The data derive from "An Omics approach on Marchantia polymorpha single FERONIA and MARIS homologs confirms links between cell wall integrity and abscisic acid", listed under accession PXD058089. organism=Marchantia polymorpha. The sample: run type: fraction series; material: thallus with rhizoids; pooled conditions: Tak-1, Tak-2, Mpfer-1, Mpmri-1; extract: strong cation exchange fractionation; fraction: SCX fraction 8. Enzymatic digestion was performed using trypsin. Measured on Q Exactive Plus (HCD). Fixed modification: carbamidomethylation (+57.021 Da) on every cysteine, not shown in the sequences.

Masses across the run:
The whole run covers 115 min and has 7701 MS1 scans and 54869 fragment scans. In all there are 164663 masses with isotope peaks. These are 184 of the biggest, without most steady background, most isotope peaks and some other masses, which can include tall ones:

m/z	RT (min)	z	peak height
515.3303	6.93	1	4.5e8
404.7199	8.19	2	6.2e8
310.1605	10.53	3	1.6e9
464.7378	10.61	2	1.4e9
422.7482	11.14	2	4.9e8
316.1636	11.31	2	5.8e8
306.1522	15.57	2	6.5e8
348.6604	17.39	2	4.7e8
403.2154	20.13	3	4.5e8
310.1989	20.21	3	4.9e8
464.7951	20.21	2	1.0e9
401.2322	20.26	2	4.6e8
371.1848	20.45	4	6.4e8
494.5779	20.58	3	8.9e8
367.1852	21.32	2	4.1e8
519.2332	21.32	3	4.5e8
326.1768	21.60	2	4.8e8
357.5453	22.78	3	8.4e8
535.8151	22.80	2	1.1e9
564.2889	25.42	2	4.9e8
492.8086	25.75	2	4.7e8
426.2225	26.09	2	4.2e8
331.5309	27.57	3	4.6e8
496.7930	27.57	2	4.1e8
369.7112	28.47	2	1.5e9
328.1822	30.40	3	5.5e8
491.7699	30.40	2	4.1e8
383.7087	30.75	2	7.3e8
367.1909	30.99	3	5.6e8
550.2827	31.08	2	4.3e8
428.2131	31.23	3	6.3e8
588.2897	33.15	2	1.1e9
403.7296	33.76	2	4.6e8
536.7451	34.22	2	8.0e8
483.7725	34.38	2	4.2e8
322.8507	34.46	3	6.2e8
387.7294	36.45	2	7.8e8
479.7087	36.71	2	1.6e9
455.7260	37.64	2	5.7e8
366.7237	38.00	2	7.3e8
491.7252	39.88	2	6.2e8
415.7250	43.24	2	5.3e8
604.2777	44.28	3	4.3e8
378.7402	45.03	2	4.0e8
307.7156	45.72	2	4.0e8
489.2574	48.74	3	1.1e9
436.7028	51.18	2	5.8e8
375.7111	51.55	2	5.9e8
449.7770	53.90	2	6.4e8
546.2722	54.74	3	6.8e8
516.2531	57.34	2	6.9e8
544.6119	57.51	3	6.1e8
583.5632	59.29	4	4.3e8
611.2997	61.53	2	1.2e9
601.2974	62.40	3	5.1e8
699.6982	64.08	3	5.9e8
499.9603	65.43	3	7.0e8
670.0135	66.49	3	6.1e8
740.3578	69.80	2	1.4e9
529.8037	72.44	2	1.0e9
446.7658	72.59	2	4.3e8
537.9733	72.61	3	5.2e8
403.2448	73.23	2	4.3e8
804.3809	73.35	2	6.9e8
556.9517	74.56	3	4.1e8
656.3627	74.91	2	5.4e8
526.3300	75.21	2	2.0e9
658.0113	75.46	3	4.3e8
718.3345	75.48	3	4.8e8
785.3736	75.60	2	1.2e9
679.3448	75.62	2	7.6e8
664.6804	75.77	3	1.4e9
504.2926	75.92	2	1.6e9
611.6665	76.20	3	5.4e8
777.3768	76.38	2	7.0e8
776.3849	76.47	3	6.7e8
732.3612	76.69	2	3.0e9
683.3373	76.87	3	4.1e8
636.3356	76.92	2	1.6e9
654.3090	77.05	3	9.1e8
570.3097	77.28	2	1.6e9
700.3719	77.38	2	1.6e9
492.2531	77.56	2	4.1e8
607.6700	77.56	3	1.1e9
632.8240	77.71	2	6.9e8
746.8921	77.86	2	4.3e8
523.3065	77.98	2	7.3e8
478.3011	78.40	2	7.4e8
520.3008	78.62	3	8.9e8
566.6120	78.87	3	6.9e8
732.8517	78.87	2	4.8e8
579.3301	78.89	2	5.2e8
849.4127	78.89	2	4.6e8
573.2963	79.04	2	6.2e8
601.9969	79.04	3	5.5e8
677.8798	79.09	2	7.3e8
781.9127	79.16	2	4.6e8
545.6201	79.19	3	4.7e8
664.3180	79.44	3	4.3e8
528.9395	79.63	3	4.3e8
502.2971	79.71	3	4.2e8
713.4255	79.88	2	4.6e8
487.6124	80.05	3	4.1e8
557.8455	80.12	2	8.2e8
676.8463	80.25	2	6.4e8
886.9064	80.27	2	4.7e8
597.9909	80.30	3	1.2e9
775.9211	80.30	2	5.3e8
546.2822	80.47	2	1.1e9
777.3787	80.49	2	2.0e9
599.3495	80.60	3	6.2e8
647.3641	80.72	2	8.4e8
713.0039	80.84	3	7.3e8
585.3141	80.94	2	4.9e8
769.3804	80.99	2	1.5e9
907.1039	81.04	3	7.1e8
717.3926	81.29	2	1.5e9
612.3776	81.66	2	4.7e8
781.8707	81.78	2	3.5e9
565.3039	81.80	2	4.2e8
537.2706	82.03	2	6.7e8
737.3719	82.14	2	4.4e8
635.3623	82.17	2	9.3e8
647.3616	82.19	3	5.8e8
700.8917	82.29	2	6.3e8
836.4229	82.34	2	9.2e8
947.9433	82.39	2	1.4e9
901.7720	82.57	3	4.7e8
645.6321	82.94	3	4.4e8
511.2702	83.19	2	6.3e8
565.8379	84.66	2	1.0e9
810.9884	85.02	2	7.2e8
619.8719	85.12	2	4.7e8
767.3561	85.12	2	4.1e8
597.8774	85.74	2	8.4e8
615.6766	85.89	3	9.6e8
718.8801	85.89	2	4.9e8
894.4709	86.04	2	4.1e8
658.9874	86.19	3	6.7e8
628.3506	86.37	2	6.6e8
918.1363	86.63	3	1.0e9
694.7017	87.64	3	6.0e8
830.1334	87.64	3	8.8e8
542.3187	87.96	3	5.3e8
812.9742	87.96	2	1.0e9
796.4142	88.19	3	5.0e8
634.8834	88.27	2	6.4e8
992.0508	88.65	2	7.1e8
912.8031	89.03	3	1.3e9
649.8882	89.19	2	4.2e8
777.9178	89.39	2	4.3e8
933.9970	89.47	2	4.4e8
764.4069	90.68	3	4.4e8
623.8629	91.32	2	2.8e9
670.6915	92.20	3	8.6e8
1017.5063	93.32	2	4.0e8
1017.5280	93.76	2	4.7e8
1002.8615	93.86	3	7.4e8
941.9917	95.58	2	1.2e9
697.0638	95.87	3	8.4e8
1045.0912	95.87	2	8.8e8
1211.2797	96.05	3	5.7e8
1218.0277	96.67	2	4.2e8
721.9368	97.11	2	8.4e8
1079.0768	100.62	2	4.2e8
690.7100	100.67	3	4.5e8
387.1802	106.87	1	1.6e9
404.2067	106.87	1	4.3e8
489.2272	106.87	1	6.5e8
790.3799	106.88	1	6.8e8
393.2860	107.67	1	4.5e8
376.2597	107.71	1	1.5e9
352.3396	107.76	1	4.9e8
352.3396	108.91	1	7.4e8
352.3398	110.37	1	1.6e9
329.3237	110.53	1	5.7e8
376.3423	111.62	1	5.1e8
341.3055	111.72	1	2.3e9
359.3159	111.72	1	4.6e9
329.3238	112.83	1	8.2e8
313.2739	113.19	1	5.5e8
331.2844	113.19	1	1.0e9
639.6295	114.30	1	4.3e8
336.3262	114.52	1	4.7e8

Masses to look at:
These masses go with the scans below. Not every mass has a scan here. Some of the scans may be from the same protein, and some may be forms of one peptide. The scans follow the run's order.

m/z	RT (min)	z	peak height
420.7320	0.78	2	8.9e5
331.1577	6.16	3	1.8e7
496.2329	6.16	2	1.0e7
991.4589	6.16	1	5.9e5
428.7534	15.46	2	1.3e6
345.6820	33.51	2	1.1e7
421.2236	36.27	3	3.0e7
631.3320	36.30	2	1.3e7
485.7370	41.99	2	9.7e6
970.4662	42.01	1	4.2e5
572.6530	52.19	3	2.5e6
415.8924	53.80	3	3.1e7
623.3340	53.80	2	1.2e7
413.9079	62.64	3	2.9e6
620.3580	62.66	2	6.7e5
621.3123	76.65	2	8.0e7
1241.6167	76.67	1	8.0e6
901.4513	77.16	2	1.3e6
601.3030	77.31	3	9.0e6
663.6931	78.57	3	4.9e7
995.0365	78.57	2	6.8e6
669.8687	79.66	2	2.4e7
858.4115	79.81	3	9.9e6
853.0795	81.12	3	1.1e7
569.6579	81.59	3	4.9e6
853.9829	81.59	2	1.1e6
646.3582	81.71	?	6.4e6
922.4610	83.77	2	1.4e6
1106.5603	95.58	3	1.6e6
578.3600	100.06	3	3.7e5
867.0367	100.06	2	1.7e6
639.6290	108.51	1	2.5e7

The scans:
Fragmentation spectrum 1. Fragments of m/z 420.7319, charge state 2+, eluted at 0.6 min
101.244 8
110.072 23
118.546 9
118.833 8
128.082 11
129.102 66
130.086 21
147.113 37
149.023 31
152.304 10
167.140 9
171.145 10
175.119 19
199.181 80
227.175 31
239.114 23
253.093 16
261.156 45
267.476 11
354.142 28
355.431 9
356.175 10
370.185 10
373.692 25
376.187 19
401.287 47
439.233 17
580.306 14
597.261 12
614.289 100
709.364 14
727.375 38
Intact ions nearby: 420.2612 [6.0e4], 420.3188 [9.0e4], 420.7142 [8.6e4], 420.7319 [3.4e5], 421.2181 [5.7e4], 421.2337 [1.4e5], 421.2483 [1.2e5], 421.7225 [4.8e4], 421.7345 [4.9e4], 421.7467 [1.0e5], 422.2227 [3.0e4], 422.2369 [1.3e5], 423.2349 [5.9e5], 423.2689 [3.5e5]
Proposed sequence: ILTHN[Deamidated]NK (almost certain)
Peaks accounted for: 614.289 = y5, 199.181 = a2, 129.102 = y1-H2O, 261.156 = y2, 727.375 = y6, 147.113 = y1, 227.175 = b2, 354.142 = internal-THN[Deamidated], 239.114 = internal-TH, 110.072 = Imm-H, 130.086 = y1-NH3, 376.187 = y3, 253.093 = internal-HN[Deamidated], 580.306 = b5, 709.364 = y6-H2O, 597.261 = y5-NH3

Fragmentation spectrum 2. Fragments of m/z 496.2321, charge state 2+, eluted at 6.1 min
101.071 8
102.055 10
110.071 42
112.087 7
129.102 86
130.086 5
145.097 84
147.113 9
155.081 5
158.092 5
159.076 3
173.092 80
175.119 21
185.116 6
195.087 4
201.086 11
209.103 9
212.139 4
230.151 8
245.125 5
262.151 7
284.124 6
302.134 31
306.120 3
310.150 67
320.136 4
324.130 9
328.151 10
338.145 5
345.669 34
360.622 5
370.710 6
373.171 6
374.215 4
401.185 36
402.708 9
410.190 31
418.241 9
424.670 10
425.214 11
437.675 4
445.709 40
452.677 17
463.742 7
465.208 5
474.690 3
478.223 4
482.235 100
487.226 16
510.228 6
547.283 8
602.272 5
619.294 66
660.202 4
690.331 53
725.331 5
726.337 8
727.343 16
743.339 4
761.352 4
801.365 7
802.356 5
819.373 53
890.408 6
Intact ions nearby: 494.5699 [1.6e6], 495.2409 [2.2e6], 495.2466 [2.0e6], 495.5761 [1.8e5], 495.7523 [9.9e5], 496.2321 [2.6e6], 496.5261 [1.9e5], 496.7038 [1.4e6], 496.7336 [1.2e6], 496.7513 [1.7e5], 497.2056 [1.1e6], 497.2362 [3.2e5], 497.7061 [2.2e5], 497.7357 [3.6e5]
Proposed sequence: TAEAHGYSR (almost certain)
Peaks accounted for: 482.235 = y4, 145.097 = a2, 173.092 = b2, 310.150 = y5(2+), 619.294 = y5, 819.373 = y7, 690.331 = y6, 110.071 = Imm-H, 445.709 = y8(2+), 401.185 = y7-H2O(2+), 345.669 = y6(2+), 302.134 = b3, 410.190 = y7(2+), 175.119 = y1, 487.226 = parent-H2O(2+), 201.086 = internal-AE, 425.214 = y3, 102.055 = Imm-E, 209.103 = internal-AH, 112.087 = Imm-R-NH3, 262.151 = y2, 801.365 = y7-H2O, 373.171 = b4, 890.408 = y8, 510.228 = b5, 158.092 = y1-NH3, 155.081 = b2-H2O, 465.208 = y4-NH3, 245.125 = y2-NH3, 602.272 = y5-NH3, 338.145 = internal-EAH, 195.087 = internal-HG, 320.136 = internal-EAH-H2O

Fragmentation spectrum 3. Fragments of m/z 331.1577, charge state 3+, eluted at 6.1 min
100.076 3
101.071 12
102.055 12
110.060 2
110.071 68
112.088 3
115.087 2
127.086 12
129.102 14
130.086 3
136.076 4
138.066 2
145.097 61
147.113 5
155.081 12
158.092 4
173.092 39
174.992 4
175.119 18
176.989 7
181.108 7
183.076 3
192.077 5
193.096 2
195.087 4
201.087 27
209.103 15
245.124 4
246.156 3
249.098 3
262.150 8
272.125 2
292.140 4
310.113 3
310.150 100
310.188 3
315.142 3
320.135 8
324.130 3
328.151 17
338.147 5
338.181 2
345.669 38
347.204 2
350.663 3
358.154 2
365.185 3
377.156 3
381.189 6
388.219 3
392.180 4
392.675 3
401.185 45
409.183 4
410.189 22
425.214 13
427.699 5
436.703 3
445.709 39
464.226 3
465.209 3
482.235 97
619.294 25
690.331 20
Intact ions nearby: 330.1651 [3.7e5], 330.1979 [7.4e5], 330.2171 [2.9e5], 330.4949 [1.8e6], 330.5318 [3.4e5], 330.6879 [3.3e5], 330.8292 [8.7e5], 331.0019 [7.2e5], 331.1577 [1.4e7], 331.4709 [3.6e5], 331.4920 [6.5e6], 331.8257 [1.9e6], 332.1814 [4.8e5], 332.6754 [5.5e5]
The same neutral mass as scan 2, at another charge and at about the same time. The peaks in common include that scan's y3, y4, y5, y5(2+), y6, y6(2+), y7(2+) and y8(2+).
Proposed sequence: TAEAHGYSR (almost certain)
Peaks accounted for: 310.150 = y5(2+), 482.235 = y4, 110.071 = Imm-H, 145.097 = a2, 401.185 = y7-H2O(2+), 173.092 = b2, 445.709 = y8(2+), 345.669 = y6(2+), 201.087 = internal-AE, 619.294 = y5, 410.189 = y7(2+), 690.331 = y6, 175.119 = y1, 209.103 = internal-AH, 425.214 = y3, 155.081 = b2-H2O, 102.055 = Imm-E, 320.135 = internal-EAH-H2O, 262.150 = y2, 181.108 = internal-AH-CO, 338.147 = internal-EAH, 136.076 = Imm-Y, 409.183 = internal-AEAH, 245.124 = y2-NH3, 158.092 = y1-NH3, 195.087 = internal-HG, 436.703 = y8-H2O(2+), 112.088 = Imm-R-NH3, 183.076 = internal-AE-H2O, 465.209 = y4-NH3, 464.226 = y4-H2O, 272.125 = internal-AEA

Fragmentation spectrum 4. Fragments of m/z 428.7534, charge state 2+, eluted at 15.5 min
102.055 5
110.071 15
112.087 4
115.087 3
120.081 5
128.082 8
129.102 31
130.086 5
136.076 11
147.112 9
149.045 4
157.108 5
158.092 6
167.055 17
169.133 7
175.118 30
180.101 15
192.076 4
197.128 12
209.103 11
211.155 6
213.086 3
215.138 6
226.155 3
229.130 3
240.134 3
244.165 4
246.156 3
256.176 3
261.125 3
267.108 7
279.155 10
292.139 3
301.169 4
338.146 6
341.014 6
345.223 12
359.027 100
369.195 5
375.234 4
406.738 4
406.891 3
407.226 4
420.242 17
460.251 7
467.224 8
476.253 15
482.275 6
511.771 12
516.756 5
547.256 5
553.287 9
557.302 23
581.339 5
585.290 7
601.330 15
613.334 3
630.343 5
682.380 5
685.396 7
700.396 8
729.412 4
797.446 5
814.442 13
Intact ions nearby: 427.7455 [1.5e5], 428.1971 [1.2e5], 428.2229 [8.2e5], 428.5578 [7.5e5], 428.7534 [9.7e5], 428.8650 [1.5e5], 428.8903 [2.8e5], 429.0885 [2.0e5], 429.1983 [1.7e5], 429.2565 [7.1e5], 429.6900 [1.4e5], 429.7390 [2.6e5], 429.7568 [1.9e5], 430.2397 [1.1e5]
Proposed sequence: RVPEVTR (almost certain)
Peaks accounted for: 175.118 = y1, 420.242 = parent-NH3(2+), 601.330 = y5, 700.396 = y6, 482.275 = b4, 158.092 = y1-NH3, 157.108 = y1-H2O, 102.055 = Imm-E, 581.339 = b5, 682.380 = b6, 112.087 = Imm-R-NH3, 375.234 = y3, 301.169 = y5(2+), 256.176 = b2
Probable co-eluting peptide: LM[Oxidation]AHEKPDVAR, 3+, precursor 428.22. Ions: 246.156 = y2, 261.125 = b2, 345.223 = y3, 460.251 = y4, 557.302 = y5, 685.396 = y6, 814.442 = y7

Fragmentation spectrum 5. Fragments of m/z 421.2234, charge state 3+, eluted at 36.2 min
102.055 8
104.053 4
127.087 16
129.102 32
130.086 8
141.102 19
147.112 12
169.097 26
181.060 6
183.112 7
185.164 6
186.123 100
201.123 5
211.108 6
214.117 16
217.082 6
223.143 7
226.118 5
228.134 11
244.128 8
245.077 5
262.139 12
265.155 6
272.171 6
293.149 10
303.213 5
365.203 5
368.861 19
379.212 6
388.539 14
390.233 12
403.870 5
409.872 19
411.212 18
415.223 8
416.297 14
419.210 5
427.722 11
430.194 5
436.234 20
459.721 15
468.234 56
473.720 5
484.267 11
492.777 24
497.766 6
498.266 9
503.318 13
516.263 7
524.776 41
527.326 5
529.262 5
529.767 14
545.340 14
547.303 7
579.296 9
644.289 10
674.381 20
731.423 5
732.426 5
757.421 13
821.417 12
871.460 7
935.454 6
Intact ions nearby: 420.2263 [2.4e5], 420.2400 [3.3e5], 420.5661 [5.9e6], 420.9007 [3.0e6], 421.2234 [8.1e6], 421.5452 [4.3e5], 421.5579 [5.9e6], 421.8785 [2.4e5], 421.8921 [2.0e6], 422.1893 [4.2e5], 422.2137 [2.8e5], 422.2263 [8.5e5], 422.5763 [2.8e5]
Proposed sequence: NVLNM[Oxidation]EELRK (almost certain)
Peaks accounted for: 186.123 = a2, 468.234 = y7(2+), 524.776 = y8(2+), 129.102 = y1-H2O, 492.777 = y8-CH4SO(2+), 674.381 = y5, 436.234 = y7-CH4SO(2+), 411.212 = y6(2+), 214.117 = b2, 459.721 = y7-NH3(2+), 545.340 = y4, 416.297 = y3, 757.421 = y6-CH4SO, 147.112 = y1, 821.417 = y6, 228.134 = internal-LN, 415.223 = parent-H2O(3+), 130.086 = y1-NH3, 102.055 = Imm-E, 516.263 = y8-NH3(2+), 871.460 = y7-CH4SO, 935.454 = y7, 379.212 = y6-CH4SO(2+), 527.326 = y4-H2O, 303.213 = y2, 104.053 = Imm-M
Probable co-eluting peptide: KDEGVDLLKDK, 3+, precursor 420.57. Ions: 244.128 = b2, 262.139 = y2, 390.233 = y3, 430.194 = b4, 503.318 = y4, 529.262 = b5, 644.289 = b6, 731.423 = y6

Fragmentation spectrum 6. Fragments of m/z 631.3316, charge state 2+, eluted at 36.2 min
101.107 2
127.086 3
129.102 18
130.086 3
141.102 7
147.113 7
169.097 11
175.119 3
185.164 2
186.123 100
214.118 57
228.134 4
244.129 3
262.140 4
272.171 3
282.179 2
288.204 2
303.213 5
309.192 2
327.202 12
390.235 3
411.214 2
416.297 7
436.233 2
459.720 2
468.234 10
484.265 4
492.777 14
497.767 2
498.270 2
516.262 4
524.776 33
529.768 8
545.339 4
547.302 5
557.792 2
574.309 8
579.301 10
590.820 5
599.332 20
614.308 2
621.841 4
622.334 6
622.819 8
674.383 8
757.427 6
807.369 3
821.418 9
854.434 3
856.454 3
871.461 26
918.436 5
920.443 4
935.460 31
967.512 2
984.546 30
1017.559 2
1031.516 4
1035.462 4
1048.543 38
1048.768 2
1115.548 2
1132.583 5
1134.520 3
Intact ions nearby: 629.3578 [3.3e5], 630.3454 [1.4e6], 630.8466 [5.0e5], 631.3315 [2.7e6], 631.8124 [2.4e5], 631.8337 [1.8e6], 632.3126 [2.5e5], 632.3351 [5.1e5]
Same neutral mass as scan 5, in a different charge state and at about the same time. Shared peaks include scan 5's y3, y4, y5, y6, y6(2+), y7, y7(2+) and y8(2+).
Proposed sequence: NVLNM[Oxidation]EELRK (almost certain)
Peaks accounted for: 186.123 = a2, 214.118 = b2, 1048.543 = y8, 524.776 = y8(2+), 935.460 = y7, 984.546 = y8-CH4SO, 871.461 = y7-CH4SO, 599.332 = parent-CH4SO(2+), 129.102 = y1-H2O, 492.777 = y8-CH4SO(2+), 327.202 = b3, 468.234 = y7(2+), 821.418 = y6, 674.383 = y5, 574.309 = y9(2+), 622.819 = parent-NH3(2+), 147.113 = y1, 416.297 = y3, 918.436 = y7-NH3, 303.213 = y2, 545.339 = y4, 516.262 = y8-NH3(2+), 1031.516 = y8-NH3, 228.134 = internal-LN, 130.086 = y1-NH3, 436.233 = y7-CH4SO(2+), 309.192 = b3-H2O, 101.107 = Imm-K, 411.214 = y6(2+), 1115.548 = b9, 459.720 = y7-NH3(2+)

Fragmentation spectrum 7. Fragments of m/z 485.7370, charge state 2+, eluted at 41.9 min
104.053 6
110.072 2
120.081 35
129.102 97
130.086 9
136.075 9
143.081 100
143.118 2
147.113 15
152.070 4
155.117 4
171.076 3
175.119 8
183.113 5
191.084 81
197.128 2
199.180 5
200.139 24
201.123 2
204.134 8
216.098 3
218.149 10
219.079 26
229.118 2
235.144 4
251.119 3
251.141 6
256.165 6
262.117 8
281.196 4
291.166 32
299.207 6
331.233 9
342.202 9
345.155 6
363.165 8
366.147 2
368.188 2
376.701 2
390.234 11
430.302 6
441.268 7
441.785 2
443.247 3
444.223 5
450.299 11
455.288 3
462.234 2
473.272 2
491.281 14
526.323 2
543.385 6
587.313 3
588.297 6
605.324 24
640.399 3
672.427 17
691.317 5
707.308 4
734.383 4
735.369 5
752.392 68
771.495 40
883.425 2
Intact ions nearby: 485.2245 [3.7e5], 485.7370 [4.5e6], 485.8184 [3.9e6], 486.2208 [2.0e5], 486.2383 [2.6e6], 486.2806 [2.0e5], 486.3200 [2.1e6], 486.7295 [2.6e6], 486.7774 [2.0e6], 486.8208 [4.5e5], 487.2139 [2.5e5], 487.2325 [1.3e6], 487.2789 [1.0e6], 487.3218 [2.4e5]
Proposed sequence: SMFNTVSGK (almost certain)
Peaks accounted for: 129.102 = y1-H2O, 191.084 = a2, 752.392 = y7, 120.081 = Imm-F, 291.166 = y3, 219.079 = b2, 605.324 = y6, 147.113 = y1, 491.281 = y5, 390.234 = y4, 130.086 = y1-NH3, 262.117 = internal-FN, 204.134 = y2, 363.165 = internal-FNT, 104.053 = Imm-M, 588.297 = y6-NH3, 345.155 = internal-FNT-H2O, 735.369 = y7-NH3, 183.113 = internal-TV-H2O, 734.383 = y7-H2O, 587.313 = y6-H2O, 216.098 = internal-NT, 201.123 = internal-TV, 473.272 = y5-H2O, 376.701 = y7(2+), 368.188 = y7-NH3(2+), 462.234 = internal-FNTV, 883.425 = y8, 366.147 = b3

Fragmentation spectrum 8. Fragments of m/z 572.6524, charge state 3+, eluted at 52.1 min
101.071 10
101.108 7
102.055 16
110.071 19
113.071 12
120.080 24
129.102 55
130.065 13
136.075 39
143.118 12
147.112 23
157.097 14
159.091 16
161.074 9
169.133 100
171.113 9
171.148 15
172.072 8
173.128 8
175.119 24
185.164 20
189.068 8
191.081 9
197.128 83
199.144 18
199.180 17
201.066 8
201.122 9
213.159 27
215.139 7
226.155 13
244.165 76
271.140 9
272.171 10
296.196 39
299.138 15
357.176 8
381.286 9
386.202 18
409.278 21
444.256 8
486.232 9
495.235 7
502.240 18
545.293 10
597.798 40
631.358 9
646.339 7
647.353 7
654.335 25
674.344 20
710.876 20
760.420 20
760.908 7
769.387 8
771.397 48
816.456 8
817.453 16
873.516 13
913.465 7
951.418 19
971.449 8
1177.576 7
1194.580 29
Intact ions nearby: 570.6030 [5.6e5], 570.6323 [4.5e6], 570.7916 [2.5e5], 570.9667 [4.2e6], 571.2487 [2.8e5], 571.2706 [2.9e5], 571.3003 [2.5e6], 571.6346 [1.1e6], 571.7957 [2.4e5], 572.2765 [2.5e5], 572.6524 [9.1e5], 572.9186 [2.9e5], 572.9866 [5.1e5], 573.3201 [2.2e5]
Proposed sequence: PVVLIGGTEQQHNVPK (highly likely)
Peaks accounted for: 169.133 = a2, 197.128 = b2, 244.165 = y2, 129.102 = y1-H2O, 597.798 = y11(2+), 296.196 = b3, 1194.580 = y11, 213.159 = internal-VL, 654.335 = y12(2+), 147.112 = y1, 409.278 = b4, 760.420 = y14(2+), 185.164 = internal-VL-CO, 710.876 = y13(2+), 110.071 = Imm-H, 199.144 = internal-VV, 102.055 = Imm-E, 171.148 = internal-VV-CO, 226.155 = y2-H2O, 143.118 = internal-IG-CO, 101.071 = Imm-Q, 171.113 = internal-IG, 381.286 = a4, 101.108 = Imm-K

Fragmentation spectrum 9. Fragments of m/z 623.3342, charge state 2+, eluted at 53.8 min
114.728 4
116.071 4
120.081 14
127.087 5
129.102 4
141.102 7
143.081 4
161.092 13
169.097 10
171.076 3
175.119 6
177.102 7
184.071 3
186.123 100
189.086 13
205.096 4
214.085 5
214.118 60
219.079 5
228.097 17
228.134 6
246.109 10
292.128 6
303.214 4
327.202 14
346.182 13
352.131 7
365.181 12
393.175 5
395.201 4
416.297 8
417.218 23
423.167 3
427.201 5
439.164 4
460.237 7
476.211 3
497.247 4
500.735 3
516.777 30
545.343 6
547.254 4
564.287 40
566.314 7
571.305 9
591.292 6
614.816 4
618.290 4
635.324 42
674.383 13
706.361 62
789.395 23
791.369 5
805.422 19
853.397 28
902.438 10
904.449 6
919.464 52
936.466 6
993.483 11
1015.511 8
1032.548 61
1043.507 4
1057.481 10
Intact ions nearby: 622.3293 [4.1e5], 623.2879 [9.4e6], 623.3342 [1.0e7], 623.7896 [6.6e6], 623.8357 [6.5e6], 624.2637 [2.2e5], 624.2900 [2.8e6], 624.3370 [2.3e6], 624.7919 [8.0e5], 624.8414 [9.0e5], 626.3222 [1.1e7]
Relative to scan 5, this peptide measures about 15.99 Da lighter. Recurring here: that scan's b2, y2, y3, y4 and y5. Shifted by that mass, divided by the ion's charge: scan 5's y6 to 805.422, y7 to 919.464, y7(2+) to 460.237, y8(2+) to 516.777.
Proposed sequence: NVLNMEELRK (almost certain)
Peaks accounted for: 186.123 = a2, 1032.548 = y8, 214.118 = b2, 919.464 = y7, 516.777 = y8(2+), 805.422 = y6, 327.202 = b3, 674.383 = y5, 902.438 = y7-NH3, 416.297 = y3, 460.237 = y7(2+), 566.314 = y9(2+), 545.343 = y4, 228.134 = internal-LN, 614.816 = parent-NH3(2+), 129.102 = y1-H2O, 303.214 = y2
Probable co-eluting peptide: TSGFM[Oxidation]AAFAGNR, 2+, precursor 623.29. Ions: 175.119 = y1, 189.086 = b2, 246.109 = b3, 346.182 = y3, 393.175 = b4, 417.218 = y4, 564.287 = y5, 635.324 = y6, 706.361 = y7, 853.397 = y8, 1057.481 = y10

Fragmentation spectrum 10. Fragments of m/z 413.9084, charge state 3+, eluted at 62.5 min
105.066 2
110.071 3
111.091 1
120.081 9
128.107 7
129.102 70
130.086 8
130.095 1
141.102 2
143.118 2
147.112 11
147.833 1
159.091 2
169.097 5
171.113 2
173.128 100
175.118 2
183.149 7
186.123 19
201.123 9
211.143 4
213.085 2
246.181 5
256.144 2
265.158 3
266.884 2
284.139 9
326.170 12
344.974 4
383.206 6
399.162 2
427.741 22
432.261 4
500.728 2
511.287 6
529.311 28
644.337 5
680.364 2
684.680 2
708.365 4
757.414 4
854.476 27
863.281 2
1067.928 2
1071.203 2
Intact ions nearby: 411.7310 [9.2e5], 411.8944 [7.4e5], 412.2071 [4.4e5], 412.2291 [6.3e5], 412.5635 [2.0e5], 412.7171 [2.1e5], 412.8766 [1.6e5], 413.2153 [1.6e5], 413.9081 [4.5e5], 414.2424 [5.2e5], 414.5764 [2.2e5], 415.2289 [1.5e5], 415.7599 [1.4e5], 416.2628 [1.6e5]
Proposed sequence: SIGKPLDPWVK (almost certain)
Peaks accounted for: 173.128 = a2, 129.102 = y1-H2O, 529.311 = y4, 854.476 = y7, 427.741 = y7(2+), 186.123 = internal-GK, 326.170 = internal-PLD, 147.112 = y1, 201.123 = b2, 284.139 = internal-PW, 130.086 = y1-NH3, 183.149 = internal-PL-CO, 383.206 = internal-PWV, 644.337 = y5, 246.181 = y2, 708.365 = internal-PLDPWV, 432.261 = y3, 211.143 = internal-PL, 757.414 = y6, 265.158 = y4(2+), 159.091 = Imm-W, 143.118 = internal-IG-CO, 399.162 = internal-DPW, 256.144 = internal-PW-CO, 213.085 = internal-DP, 171.113 = internal-IG

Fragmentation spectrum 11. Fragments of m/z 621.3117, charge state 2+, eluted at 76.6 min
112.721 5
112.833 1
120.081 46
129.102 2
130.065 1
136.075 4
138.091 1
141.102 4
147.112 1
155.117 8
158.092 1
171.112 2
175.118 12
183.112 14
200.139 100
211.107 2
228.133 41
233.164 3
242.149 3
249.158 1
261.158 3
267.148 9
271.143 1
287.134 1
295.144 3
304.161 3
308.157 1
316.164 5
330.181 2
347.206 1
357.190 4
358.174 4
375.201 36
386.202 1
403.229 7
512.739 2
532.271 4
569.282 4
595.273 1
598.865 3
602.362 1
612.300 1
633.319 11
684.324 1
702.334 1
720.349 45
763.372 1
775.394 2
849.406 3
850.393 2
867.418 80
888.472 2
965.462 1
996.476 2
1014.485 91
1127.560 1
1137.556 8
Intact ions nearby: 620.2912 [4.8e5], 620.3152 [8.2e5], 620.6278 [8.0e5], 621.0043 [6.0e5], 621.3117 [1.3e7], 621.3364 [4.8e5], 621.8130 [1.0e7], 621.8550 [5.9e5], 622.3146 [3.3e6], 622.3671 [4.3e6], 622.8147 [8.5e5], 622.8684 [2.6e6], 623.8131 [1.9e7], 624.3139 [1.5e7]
Proposed sequence: NLFFSTEVER (almost certain)
Peaks accounted for: 200.139 = a2, 1014.485 = y8, 867.418 = y7, 120.081 = Imm-F, 720.349 = y6, 228.133 = b2, 375.201 = b3, 175.118 = y1, 633.319 = y5, 267.148 = internal-FF-CO, 403.229 = y3, 357.190 = b3-H2O, 358.174 = b3-NH3, 532.271 = y4, 233.164 = internal-LF-CO, 295.144 = internal-FF, 261.158 = internal-LF, 849.406 = y7-H2O, 304.161 = y2, 996.476 = y8-H2O, 850.393 = y7-NH3, 211.107 = b2-NH3, 158.092 = y1-NH3, 702.334 = y6-H2O, 1127.560 = y9, 612.300 = parent-H2O(2+), 347.206 = a3, 386.202 = y3-NH3, 287.134 = y2-NH3, 308.157 = y5-H2O(2+)

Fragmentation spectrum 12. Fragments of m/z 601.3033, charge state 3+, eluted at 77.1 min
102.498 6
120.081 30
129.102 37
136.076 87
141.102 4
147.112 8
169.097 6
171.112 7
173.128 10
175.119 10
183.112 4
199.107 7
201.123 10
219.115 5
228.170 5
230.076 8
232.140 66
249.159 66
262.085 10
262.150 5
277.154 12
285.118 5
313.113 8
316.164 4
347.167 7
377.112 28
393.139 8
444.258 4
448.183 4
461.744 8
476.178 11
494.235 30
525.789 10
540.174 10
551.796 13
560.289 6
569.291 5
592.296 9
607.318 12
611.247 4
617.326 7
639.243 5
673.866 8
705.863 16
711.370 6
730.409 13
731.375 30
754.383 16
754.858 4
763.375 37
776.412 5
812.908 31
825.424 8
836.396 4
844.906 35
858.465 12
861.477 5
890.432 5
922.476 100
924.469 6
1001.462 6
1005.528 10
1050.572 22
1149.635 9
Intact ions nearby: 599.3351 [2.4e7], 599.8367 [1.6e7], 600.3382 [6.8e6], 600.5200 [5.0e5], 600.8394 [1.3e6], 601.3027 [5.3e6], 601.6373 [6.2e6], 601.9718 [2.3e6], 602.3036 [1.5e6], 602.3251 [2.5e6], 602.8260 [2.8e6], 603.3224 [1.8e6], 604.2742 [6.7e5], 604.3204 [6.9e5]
Proposed sequence: IYDNM[Oxidation]VKPAFIFDGR (almost certain)
Peaks accounted for: 922.476 = y8, 136.076 = Imm-Y, 232.140 = y2, 249.159 = a2, 763.375 = y13(2+), 844.906 = y14(2+), 812.908 = y14-CH4SO(2+), 731.375 = y13-CH4SO(2+), 494.235 = y4, 120.081 = Imm-F, 377.112 = internal-DNM[Oxidation], 1050.572 = y9, 754.383 = y6, 705.863 = y12(2+), 607.318 = y5, 277.154 = b2, 476.178 = internal-DNM[Oxidation]V, 175.119 = y1, 540.174 = internal-YDNM[Oxidation], 525.789 = y9(2+), 262.085 = internal-NM[Oxidation], 1149.635 = y10, 673.866 = y12-CH4SO(2+), 825.424 = y7, 461.744 = y8(2+), 230.076 = internal-DN, 393.139 = internal-YDN, 347.167 = y3, 169.097 = internal-PA, 228.170 = internal-VK, 316.164 = internal-PAF, 754.858 = y13-NH3(2+), 141.102 = internal-PA-CO, 836.396 = y14-NH3(2+), 444.258 = internal-KPAF

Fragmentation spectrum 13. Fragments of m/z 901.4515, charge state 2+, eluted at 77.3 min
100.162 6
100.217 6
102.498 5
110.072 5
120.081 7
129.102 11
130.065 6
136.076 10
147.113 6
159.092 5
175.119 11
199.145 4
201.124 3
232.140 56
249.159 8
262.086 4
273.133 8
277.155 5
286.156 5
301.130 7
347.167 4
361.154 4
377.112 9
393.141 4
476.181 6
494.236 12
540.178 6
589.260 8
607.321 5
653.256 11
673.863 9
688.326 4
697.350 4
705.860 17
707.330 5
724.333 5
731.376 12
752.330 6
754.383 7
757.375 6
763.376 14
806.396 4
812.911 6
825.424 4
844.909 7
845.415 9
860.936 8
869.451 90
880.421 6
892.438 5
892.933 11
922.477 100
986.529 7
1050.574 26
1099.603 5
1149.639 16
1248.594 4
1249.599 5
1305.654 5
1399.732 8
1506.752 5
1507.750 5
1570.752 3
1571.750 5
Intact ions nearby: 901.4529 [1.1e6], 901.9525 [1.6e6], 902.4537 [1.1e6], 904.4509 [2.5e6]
Same neutral mass as scan 12, at another charge and at about the same time. The peaks in common include that scan's y6, y7, y8, y9, y10, y12(2+), y13(2+) and y14(2+).
Proposed sequence: IYDNM[Oxidation]VKPAFIFDGR (almost certain)
Peaks accounted for: 922.477 = y8, 869.451 = parent-CH4SO(2+), 232.140 = y2, 1050.574 = y9, 705.860 = y12(2+), 1149.639 = y10, 763.376 = y13(2+), 731.376 = y13-CH4SO(2+), 494.236 = y4, 653.256 = b5, 175.119 = y1, 892.933 = parent-NH3(2+), 136.076 = Imm-Y, 673.863 = y12-CH4SO(2+), 377.112 = internal-DNM[Oxidation], 845.415 = y14(2+) M+1, 249.159 = a2, 589.260 = b5-CH4SO, 120.081 = Imm-F, 754.383 = y6, 844.909 = y14(2+), 752.330 = b6, 540.178 = internal-YDNM[Oxidation], 812.911 = y14-CH4SO(2+), 476.181 = internal-DNM[Oxidation]V, 880.421 = b7, 892.438 = parent-H2O(2+), 607.321 = y5, 1571.750 = b13 M+1, 277.155 = b2, 1507.750 = y13-H2O, 1506.752 = b13-CH4SO, 724.333 = a6, 393.141 = internal-YDN, 262.086 = internal-NM[Oxidation], 825.424 = y7, 361.154 = internal-NM[Oxidation]V, 697.350 = y12-NH3(2+), 688.326 = b6-CH4SO, 347.167 = y3, 1570.752 = b13

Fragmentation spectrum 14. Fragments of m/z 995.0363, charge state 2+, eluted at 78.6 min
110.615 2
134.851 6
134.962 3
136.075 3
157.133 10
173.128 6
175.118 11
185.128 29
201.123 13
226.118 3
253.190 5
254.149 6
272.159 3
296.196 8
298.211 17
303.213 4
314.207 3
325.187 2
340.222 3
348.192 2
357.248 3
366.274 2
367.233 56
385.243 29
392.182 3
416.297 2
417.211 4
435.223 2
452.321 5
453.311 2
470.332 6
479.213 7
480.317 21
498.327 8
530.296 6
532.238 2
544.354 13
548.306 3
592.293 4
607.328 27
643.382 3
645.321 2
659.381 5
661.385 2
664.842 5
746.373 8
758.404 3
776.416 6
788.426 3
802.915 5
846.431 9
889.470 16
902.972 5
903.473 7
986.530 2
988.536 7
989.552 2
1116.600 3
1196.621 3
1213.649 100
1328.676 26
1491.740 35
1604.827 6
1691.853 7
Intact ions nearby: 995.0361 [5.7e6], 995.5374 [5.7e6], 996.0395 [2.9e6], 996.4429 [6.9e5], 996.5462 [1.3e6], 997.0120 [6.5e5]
Proposed sequence: ALLSIYDPQVTEDQIKR (almost certain)
Peaks accounted for: 1213.649 = y10, 367.233 = b4-H2O, 1491.740 = y12, 185.128 = b2, 385.243 = b4, 607.328 = y10(2+), 1328.676 = y11, 480.317 = b5-H2O, 298.211 = b3, 889.470 = y7, 544.354 = y4, 201.123 = internal-LS, 175.118 = y1, 157.133 = a2, 846.431 = y14(2+), 746.373 = y12(2+), 296.196 = internal-LLS-H2O, 498.327 = b5, 988.536 = y8, 1691.853 = y14, 479.213 = internal-SIYD, 903.473 = y15(2+) M+1, 776.416 = b7, 470.332 = a5, 173.128 = internal-LS-CO, 1604.827 = y13, 902.972 = y15(2+), 802.915 = y13(2+), 659.381 = y5, 664.842 = y11(2+), 303.213 = y2, 392.182 = internal-IYD, 788.426 = y6, 226.118 = internal-PQ, 136.075 = Imm-Y, 1116.600 = y9, 314.207 = internal-LLS, 643.382 = b6-H2O, 357.248 = a4, 1196.621 = y10-NH3, 758.404 = b7-H2O, 325.187 = internal-PQV, 661.385 = b6, 416.297 = y3

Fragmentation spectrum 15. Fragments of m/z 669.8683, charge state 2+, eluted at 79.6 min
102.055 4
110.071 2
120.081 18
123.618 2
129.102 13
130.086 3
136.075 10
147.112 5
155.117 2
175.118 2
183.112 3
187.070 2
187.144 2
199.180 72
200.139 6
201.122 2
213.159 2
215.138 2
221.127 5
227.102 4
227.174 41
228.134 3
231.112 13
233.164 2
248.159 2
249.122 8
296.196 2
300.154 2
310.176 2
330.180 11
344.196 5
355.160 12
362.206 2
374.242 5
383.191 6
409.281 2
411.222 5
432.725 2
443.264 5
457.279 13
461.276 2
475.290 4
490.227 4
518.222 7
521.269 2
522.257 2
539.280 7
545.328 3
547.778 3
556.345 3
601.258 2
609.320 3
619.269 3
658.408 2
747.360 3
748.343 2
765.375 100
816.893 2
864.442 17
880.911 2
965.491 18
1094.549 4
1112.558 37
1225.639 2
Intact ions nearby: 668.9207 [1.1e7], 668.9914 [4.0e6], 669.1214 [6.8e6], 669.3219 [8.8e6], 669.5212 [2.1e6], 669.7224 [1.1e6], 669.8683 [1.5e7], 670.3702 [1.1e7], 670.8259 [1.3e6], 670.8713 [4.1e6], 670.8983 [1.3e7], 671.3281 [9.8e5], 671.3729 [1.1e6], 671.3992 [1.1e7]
Proposed sequence: LIFTVPEQYTK (almost certain)
Peaks accounted for: 765.375 = y6, 199.180 = a2, 227.174 = b2, 1112.558 = y9, 120.081 = Imm-F, 965.491 = y8, 864.442 = y7, 457.279 = b4-H2O, 231.112 = internal-FT-H2O, 129.102 = y1-H2O, 355.160 = internal-PEQ, 136.075 = Imm-Y, 249.122 = internal-FT, 539.280 = y4, 518.222 = internal-PEQY, 383.191 = y6(2+), 411.222 = y3, 344.196 = internal-IFT-H2O, 147.112 = y1, 221.127 = internal-FT-CO, 374.242 = b3, 102.055 = Imm-E, 475.290 = b4, 227.102 = internal-PE, 1094.549 = y9-H2O, 556.345 = b5-H2O, 619.269 = internal-PEQYT, 747.360 = y6-H2O, 130.086 = y1-NH3, 183.112 = internal-TV-H2O, 547.778 = y9-H2O(2+), 432.725 = y7(2+), 248.159 = y2, 522.257 = y4-NH3, 748.343 = y6-NH3, 461.276 = internal-IFTV, 201.122 = internal-TV, 521.269 = y4-H2O, 1225.639 = y10, 362.206 = internal-IFT

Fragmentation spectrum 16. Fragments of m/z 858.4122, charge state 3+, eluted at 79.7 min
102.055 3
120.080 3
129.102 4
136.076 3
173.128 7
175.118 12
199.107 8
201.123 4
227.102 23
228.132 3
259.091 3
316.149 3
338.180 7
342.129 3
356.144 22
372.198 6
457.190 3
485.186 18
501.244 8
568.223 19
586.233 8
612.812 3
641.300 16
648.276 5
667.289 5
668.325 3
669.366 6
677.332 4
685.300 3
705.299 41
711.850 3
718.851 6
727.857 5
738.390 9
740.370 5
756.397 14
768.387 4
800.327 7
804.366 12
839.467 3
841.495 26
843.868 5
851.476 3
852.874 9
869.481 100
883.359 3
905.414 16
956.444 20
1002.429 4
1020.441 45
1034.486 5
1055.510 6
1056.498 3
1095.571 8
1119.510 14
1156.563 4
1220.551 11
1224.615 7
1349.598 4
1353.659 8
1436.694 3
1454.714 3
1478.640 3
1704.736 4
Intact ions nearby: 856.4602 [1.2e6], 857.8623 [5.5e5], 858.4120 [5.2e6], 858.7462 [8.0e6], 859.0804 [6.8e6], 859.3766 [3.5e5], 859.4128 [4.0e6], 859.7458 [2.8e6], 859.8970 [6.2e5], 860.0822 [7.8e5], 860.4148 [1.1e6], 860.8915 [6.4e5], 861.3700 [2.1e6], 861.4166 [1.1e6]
Proposed sequence: SQRPSISIPEEETVDTVGM[Oxidation]YYR (almost certain)
Peaks accounted for: 869.481 = b8, 1020.441 = y8, 705.299 = y5, 227.102 = internal-PE, 356.144 = internal-PEE, 956.444 = y8-CH4SO, 485.186 = internal-PEEE, 641.300 = y5-CH4SO, 905.414 = y7, 756.397 = b7, 1119.510 = y9, 175.118 = y1, 804.366 = y6, 1220.551 = y10, 738.390 = b7-H2O, 852.874 = y14(2+), 586.233 = internal-PEEET, 1353.659 = b12, 199.107 = internal-PE-CO, 1095.571 = b10, 501.244 = y3, 173.128 = internal-SI-CO, 1224.615 = b11, 338.180 = y2, 718.851 = b13-H2O(2+), 669.366 = b6, 1055.510 = y9-CH4SO, 372.198 = b3, 843.868 = y14-H2O(2+), 727.857 = b13(2+), 740.370 = y6-CH4SO, 648.276 = y4, 1156.563 = y10-CH4SO, 1704.736 = y14, 1349.598 = y11, 1002.429 = y8-H2O, 201.123 = internal-SI, 768.387 = b14-H2O(2+), 677.332 = b12(2+), 259.091 = internal-EE, 612.812 = b11(2+), 851.476 = b8-H2O, 1436.694 = b13-H2O, 1478.640 = y12, 1454.714 = b13, 136.076 = Imm-Y, 102.055 = Imm-E, 685.300 = internal-PEEETV, 668.325 = b12-H2O(2+), 316.149 = internal-TVD

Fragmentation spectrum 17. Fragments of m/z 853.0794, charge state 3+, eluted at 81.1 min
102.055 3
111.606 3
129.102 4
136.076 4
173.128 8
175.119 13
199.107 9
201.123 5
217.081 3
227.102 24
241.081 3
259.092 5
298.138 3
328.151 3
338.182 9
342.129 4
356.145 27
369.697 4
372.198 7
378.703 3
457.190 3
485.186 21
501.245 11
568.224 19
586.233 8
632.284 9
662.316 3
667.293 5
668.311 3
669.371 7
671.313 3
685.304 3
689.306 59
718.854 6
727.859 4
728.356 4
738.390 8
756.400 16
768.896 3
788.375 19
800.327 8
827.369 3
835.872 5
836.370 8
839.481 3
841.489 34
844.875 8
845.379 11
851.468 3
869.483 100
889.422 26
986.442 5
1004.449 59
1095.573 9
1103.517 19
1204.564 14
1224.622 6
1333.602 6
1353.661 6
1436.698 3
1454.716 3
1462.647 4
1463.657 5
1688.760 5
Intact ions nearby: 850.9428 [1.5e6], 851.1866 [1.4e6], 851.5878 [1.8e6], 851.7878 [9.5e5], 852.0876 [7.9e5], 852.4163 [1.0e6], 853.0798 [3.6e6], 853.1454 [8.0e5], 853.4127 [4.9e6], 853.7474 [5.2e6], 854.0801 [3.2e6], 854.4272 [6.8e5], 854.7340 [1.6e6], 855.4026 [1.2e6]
Relative to scan 16, the neutral mass is about 16.00 Da lighter. Shared peaks include scan 16's b10, b11, b12, b13, b13(2+), y1, y2 and y3. Shifted by that mass: scan 16's y4 to 632.284, y5 to 689.306, y6 to 788.375, y7 to 889.422, y8 to 1004.449.
Proposed sequence: SQRPSISIPEEETVDTVGMYYR (almost certain)
Peaks accounted for: 869.483 = b8, 689.306 = y5, 1004.449 = y8, 841.489 = a8, 356.145 = internal-PEE, 889.422 = y7, 227.102 = internal-PE, 485.186 = internal-PEEE, 1103.517 = y9, 788.375 = y6, 756.400 = b7, 1204.564 = y10, 175.119 = y1, 501.245 = y3, 845.379 = y14(2+) M+1, 632.284 = y4, 199.107 = internal-PE-CO, 1095.573 = b10, 338.182 = y2, 586.233 = internal-PEEET, 738.390 = b7-H2O, 836.370 = y14-NH3(2+), 844.875 = y14(2+), 173.128 = internal-SI-CO, 372.198 = b3, 669.371 = b6, 718.854 = b13-H2O(2+), 1333.602 = y11, 1224.622 = b11, 1353.661 = b12, 1463.657 = y12 M+1, 201.123 = internal-SI, 835.872 = y14-H2O(2+), 986.442 = y8-H2O, 259.092 = internal-EE, 1462.647 = y12, 369.697 = b7-H2O(2+), 136.076 = Imm-Y, 728.356 = b13(2+) M+1, 727.859 = b13(2+), 102.055 = Imm-E, 851.468 = b8-H2O, 1436.698 = b13-H2O, 378.703 = b7(2+), 217.081 = internal-DT, 685.304 = internal-PEEETV, 1454.716 = b13, 241.081 = internal-EE-H2O

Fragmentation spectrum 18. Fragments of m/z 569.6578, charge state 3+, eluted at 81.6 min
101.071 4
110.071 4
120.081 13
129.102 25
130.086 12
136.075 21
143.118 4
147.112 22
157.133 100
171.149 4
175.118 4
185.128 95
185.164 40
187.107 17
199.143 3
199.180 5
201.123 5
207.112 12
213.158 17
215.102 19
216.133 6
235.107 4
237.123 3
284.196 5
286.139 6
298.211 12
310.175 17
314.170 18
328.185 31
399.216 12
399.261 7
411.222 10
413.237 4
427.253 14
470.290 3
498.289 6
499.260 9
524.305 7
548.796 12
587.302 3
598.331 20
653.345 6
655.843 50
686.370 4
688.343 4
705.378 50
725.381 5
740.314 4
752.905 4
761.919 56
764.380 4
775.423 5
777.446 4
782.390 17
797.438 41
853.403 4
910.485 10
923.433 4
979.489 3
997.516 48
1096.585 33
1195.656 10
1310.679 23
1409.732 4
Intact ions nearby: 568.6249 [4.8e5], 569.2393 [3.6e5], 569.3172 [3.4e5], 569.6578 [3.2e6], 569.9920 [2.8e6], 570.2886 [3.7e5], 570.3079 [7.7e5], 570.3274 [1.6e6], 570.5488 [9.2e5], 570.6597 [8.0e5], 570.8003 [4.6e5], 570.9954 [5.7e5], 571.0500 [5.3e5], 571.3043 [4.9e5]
Proposed sequence: LALVDVVSKEELTYK (almost certain)
Peaks accounted for: 157.133 = a2, 185.128 = b2, 761.919 = y13(2+), 705.378 = y12(2+), 655.843 = y11(2+), 997.516 = y8, 797.438 = y14(2+), 185.164 = internal-LV-CO, 1096.585 = y9, 328.185 = internal-LVD, 129.102 = y1-H2O, 1310.679 = y11, 147.112 = y1, 136.075 = Imm-Y, 598.331 = y10(2+), 215.102 = internal-VD, 314.170 = internal-VDV, 310.175 = y2, 782.390 = y6, 187.107 = internal-VS, 213.158 = internal-LV, 427.253 = internal-LVDV, 548.796 = y9(2+), 130.086 = y1-NH3, 298.211 = b3, 411.222 = y3, 1195.656 = y10, 910.485 = y7, 499.260 = y8(2+), 524.305 = y4, 653.345 = y5, 216.133 = internal-SK, 284.196 = internal-ALV, 413.237 = internal-VDVV, 171.149 = internal-VV-CO, 764.380 = y6-H2O, 199.143 = internal-VV

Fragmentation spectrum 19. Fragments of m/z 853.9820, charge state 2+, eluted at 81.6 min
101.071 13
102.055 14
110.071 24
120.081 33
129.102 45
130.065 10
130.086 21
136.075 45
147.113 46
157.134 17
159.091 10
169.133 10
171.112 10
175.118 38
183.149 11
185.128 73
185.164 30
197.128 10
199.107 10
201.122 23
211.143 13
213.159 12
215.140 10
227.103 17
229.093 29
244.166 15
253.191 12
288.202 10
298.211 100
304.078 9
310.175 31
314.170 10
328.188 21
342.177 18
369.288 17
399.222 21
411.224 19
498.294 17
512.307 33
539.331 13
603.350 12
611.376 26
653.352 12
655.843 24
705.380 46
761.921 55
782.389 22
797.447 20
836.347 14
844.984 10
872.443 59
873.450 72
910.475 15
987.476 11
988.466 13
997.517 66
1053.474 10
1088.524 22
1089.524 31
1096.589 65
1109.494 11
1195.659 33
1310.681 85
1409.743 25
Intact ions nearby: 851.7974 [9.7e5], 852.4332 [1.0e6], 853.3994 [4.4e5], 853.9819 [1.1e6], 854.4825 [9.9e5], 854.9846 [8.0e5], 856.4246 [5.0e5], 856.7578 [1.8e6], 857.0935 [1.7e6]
Same neutral mass as scan 18, in a different charge state and at about the same time. The peaks in common include scan 18's y8, y9, y10, y11, y11(2+), y12(2+), y13(2+) and y14(2+).
Proposed sequence: LALVDVVSKEELTYK (almost certain)
Peaks accounted for: 298.211 = b3, 1310.681 = y11, 185.128 = b2, 997.517 = y8, 1096.589 = y9, 761.921 = y13(2+), 147.113 = y1, 705.380 = y12(2+), 129.102 = y1-H2O, 136.075 = Imm-Y, 512.307 = b5, 1195.659 = y10, 310.175 = y2, 185.164 = internal-LV-CO, 611.376 = b6, 1409.743 = y12, 655.843 = y11(2+), 782.389 = y6, 328.188 = internal-LVD, 130.086 = y1-NH3, 399.222 = internal-ALVD, 797.447 = y14(2+), 411.224 = y3, 157.134 = a2, 910.475 = y7, 102.055 = Imm-E, 653.352 = y5, 213.159 = internal-LV, 314.170 = internal-VDV, 844.984 = parent-H2O(2+), 197.128 = internal-LT-H2O, 215.140 = internal-LT

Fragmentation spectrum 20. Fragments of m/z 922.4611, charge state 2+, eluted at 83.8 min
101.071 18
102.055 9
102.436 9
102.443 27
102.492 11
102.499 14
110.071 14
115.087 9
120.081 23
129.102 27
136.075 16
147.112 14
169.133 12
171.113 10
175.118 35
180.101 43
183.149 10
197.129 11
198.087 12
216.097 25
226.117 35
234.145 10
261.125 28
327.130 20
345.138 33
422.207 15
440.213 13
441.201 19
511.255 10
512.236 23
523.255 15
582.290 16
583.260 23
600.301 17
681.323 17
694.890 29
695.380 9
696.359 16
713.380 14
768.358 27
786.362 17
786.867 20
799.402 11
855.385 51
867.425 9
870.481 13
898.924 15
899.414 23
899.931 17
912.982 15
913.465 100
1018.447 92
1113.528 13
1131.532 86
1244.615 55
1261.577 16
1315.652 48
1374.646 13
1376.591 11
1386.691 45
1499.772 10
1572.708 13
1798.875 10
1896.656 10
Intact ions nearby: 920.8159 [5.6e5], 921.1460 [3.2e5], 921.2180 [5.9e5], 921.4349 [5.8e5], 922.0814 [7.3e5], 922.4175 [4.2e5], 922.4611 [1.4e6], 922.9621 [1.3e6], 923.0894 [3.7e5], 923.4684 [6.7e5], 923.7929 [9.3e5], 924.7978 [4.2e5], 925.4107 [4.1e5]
Proposed sequence: QSEIAALLYSSGTTGMSK (almost certain)
Peaks accounted for: 1018.447 = y10, 1131.532 = y11, 1244.615 = y12, 855.385 = y9, 1315.652 = y13, 1386.691 = y14, 345.138 = b3, 129.102 = y1-H2O, 768.358 = y8, 216.097 = b2, 512.236 = b5-NH3, 327.130 = b3-H2O, 441.201 = b4-NH3, 101.071 = a1, 681.323 = y7, 600.301 = b6, 696.359 = b7-NH3, 136.075 = Imm-Y, 582.290 = b6-H2O, 523.255 = y5, 422.207 = y4, 147.112 = y1, 713.380 = b7, 1113.528 = y11-H2O, 440.213 = b4-H2O, 198.087 = b2-H2O, 1499.772 = y15, 234.145 = y2, 511.255 = b5-H2O, 102.055 = Imm-E

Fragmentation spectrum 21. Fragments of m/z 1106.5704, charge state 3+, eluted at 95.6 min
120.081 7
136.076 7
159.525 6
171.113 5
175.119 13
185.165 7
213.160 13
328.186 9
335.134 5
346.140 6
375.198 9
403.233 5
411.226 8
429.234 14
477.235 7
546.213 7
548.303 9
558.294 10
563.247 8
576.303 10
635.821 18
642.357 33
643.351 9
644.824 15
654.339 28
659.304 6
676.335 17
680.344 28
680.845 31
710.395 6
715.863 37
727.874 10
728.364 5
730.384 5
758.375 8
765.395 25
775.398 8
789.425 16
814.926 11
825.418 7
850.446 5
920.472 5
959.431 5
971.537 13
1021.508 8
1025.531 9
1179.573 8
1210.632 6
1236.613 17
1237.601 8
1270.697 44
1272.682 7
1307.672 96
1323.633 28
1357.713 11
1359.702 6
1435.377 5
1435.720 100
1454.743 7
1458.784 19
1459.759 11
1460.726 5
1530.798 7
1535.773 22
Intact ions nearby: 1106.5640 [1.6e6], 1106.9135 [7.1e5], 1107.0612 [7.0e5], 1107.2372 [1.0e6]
Proposed sequence: unassigned
A peptide near this m/z would explain some peaks: DLYGNIVLSGGTTMFPGIAER, 2+, precursor 1106.06. Ions: 175.119 = y1, 375.198 = y3, 563.247 = b5, 642.357 = y6, 775.398 = b7, 789.425 = y7, 920.472 = y8, 1021.508 = y9, 1236.613 = y12, 1323.633 = y13

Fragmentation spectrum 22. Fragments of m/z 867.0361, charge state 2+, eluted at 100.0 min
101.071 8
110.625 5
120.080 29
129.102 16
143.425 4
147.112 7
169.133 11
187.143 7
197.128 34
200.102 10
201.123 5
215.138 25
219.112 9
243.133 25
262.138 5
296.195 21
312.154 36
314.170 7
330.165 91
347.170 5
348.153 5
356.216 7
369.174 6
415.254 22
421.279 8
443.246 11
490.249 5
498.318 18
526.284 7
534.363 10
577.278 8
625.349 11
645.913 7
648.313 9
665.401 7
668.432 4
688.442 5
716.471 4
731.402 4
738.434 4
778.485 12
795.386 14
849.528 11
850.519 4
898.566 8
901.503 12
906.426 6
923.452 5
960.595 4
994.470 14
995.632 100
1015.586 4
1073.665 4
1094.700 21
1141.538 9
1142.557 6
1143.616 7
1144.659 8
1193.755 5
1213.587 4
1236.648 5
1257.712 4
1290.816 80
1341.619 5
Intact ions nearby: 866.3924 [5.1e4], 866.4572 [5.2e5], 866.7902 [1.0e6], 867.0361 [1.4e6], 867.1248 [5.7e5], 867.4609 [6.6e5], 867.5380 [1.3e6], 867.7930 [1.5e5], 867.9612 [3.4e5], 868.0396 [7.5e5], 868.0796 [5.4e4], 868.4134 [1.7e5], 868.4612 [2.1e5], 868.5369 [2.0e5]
Proposed sequence: ITDLPVVPPIIIMLAK (almost certain)
Peaks accounted for: 995.632 = y9, 330.165 = b3, 1290.816 = y12, 312.154 = b3-H2O, 197.128 = b2-H2O, 215.138 = b2, 415.254 = a4, 1094.700 = y10, 296.195 = internal-PVV, 498.318 = y9(2+), 129.102 = y1-H2O, 443.246 = b4, 534.363 = internal-PPIII, 898.566 = y8, 421.279 = internal-PPII, 187.143 = a2, 665.401 = internal-PPIIIM, 147.112 = y1, 645.913 = y12(2+), 1193.755 = y11, 688.442 = y6, 201.123 = y2-NH3, 738.434 = b7
Probable co-eluting peptide: LKLELAQFAELEAFAQFASDLDK, 3+, precursor 866.46. Ions: 262.138 = y2, 490.249 = y4, 577.278 = y5, 648.313 = y6, 668.432 = b6, 795.386 = y7, 1341.619 = y12

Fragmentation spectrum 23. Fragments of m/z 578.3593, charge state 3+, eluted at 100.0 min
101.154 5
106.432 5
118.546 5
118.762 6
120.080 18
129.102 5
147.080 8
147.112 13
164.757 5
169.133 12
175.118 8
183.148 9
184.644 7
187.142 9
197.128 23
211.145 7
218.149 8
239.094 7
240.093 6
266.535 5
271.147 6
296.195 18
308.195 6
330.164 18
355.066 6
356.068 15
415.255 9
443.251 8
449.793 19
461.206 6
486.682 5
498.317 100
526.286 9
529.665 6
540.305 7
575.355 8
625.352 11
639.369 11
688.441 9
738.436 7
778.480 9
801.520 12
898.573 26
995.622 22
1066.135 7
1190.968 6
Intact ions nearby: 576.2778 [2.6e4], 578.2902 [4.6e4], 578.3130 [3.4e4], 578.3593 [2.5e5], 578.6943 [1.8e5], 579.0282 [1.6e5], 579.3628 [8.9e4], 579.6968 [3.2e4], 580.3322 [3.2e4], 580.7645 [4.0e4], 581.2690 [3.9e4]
The same neutral mass as scan 22, at another charge and at about the same time. The peaks in common include scan 22's b3, b4, b7, y1, y6, y8, y9 and y9(2+).
Proposed sequence: ITDLPVVPPIIIMLAK (almost certain)
Peaks accounted for: 498.317 = y9(2+), 898.573 = y8, 197.128 = b2-H2O, 995.622 = y9, 449.793 = y8(2+), 330.164 = b3, 296.195 = internal-PVV, 147.112 = y1, 801.520 = y7, 639.369 = b6, 688.441 = y6, 187.142 = a2, 183.148 = internal-LP-CO, 415.255 = a4, 218.149 = y2, 443.251 = b4, 575.355 = y5, 738.436 = b7, 540.305 = b5, 211.145 = internal-LP, 308.195 = internal-PPI, 129.102 = y1-H2O

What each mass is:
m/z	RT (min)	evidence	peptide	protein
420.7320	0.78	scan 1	ILTHN[Deamidated]NK	UDP-glucose 6-dehydrogenase (A0A176W5Y9)
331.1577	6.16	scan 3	TAEAHGYSR	4-coumarate--CoA ligase (A0A176W9L3)
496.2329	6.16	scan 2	TAEAHGYSR	4-coumarate--CoA ligase (A0A176W9L3)
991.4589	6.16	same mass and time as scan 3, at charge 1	TAEAHGYSR	4-coumarate--CoA ligase (A0A176W9L3)
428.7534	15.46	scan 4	RVPEVTR	4-coumarate--CoA ligase (A0A176W9L3)
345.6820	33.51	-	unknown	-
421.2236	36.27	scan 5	NVLNM[Oxidation]EELRK	UDP-glucose 6-dehydrogenase (A0A176W5Y9)
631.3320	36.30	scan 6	NVLNM[Oxidation]EELRK	UDP-glucose 6-dehydrogenase (A0A176W5Y9)
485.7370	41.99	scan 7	SMFNTVSGK	UDP-glucose 6-dehydrogenase (A0A176W5Y9)
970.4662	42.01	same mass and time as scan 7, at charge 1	SMFNTVSGK	UDP-glucose 6-dehydrogenase (A0A176W5Y9)
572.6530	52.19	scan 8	PVVLIGGTEQQHNVPK	4-coumarate--CoA ligase (A0A176W9L3)
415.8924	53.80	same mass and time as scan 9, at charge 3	NVLNMEELRK	UDP-glucose 6-dehydrogenase (A0A176W5Y9)
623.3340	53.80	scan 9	NVLNMEELRK	UDP-glucose 6-dehydrogenase (A0A176W5Y9)
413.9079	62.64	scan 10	SIGKPLDPWVK	UDP-glucose 6-dehydrogenase (A0A176W5Y9)
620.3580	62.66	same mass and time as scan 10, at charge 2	SIGKPLDPWVK	UDP-glucose 6-dehydrogenase (A0A176W5Y9)
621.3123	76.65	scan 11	NLFFSTEVER	UDP-glucose 6-dehydrogenase (A0A176W5Y9)
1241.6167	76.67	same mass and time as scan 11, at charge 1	NLFFSTEVER	UDP-glucose 6-dehydrogenase (A0A176W5Y9)
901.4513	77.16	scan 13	IYDNM[Oxidation]VKPAFIFDGR	UDP-glucose 6-dehydrogenase (A0A176W5Y9)
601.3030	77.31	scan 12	IYDNM[Oxidation]VKPAFIFDGR	UDP-glucose 6-dehydrogenase (A0A176W5Y9)
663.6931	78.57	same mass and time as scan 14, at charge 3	ALLSIYDPQVTEDQIKR	UDP-glucose 6-dehydrogenase (A0A176W5Y9)
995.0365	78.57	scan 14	ALLSIYDPQVTEDQIKR	UDP-glucose 6-dehydrogenase (A0A176W5Y9)
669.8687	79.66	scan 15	LIFTVPEQYTK	4-coumarate--CoA ligase (A0A176W9L3)
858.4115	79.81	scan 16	SQRPSISIPEEETVDTVGM[Oxidation]YYR	4-coumarate--CoA ligase (A0A176W9L3)
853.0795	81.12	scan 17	SQRPSISIPEEETVDTVGMYYR	4-coumarate--CoA ligase (A0A176W9L3)
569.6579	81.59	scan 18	LALVDVVSKEELTYK	4-coumarate--CoA ligase (A0A176W9L3)
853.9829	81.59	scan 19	LALVDVVSKEELTYK	4-coumarate--CoA ligase (A0A176W9L3)
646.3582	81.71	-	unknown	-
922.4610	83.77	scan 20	QSEIAALLYSSGTTGMSK	4-coumarate--CoA ligase (A0A176W9L3)
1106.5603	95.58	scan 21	unknown	-
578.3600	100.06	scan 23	ITDLPVVPPIIIMLAK	4-coumarate--CoA ligase (A0A176W9L3)
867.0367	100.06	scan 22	ITDLPVVPPIIIMLAK	4-coumarate--CoA ligase (A0A176W9L3)
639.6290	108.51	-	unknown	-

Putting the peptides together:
- Scans 1, 5, 6, 7, 9, 10, 11, 12, 13 and 14: 7 peptides of UDP-glucose 6-dehydrogenase (AXG93_115s1910, A0A176W5Y9). These scans cover residues 89-98, 164-170, 341-349, 382-398, 458-482 and 489-499 of its 506 residues.
- Scans 2, 3, 4, 8, 15, 16, 17, 18, 19, 20, 22 and 23: 8 peptides of 4-coumarate--CoA ligase (AXG93_1513s1030, A0A176W9L3). These scans cover residues 13-21, 28-49, 57-71, 142-152, 159-174, 189-195, 197-214 and 289-304 of its 552 residues.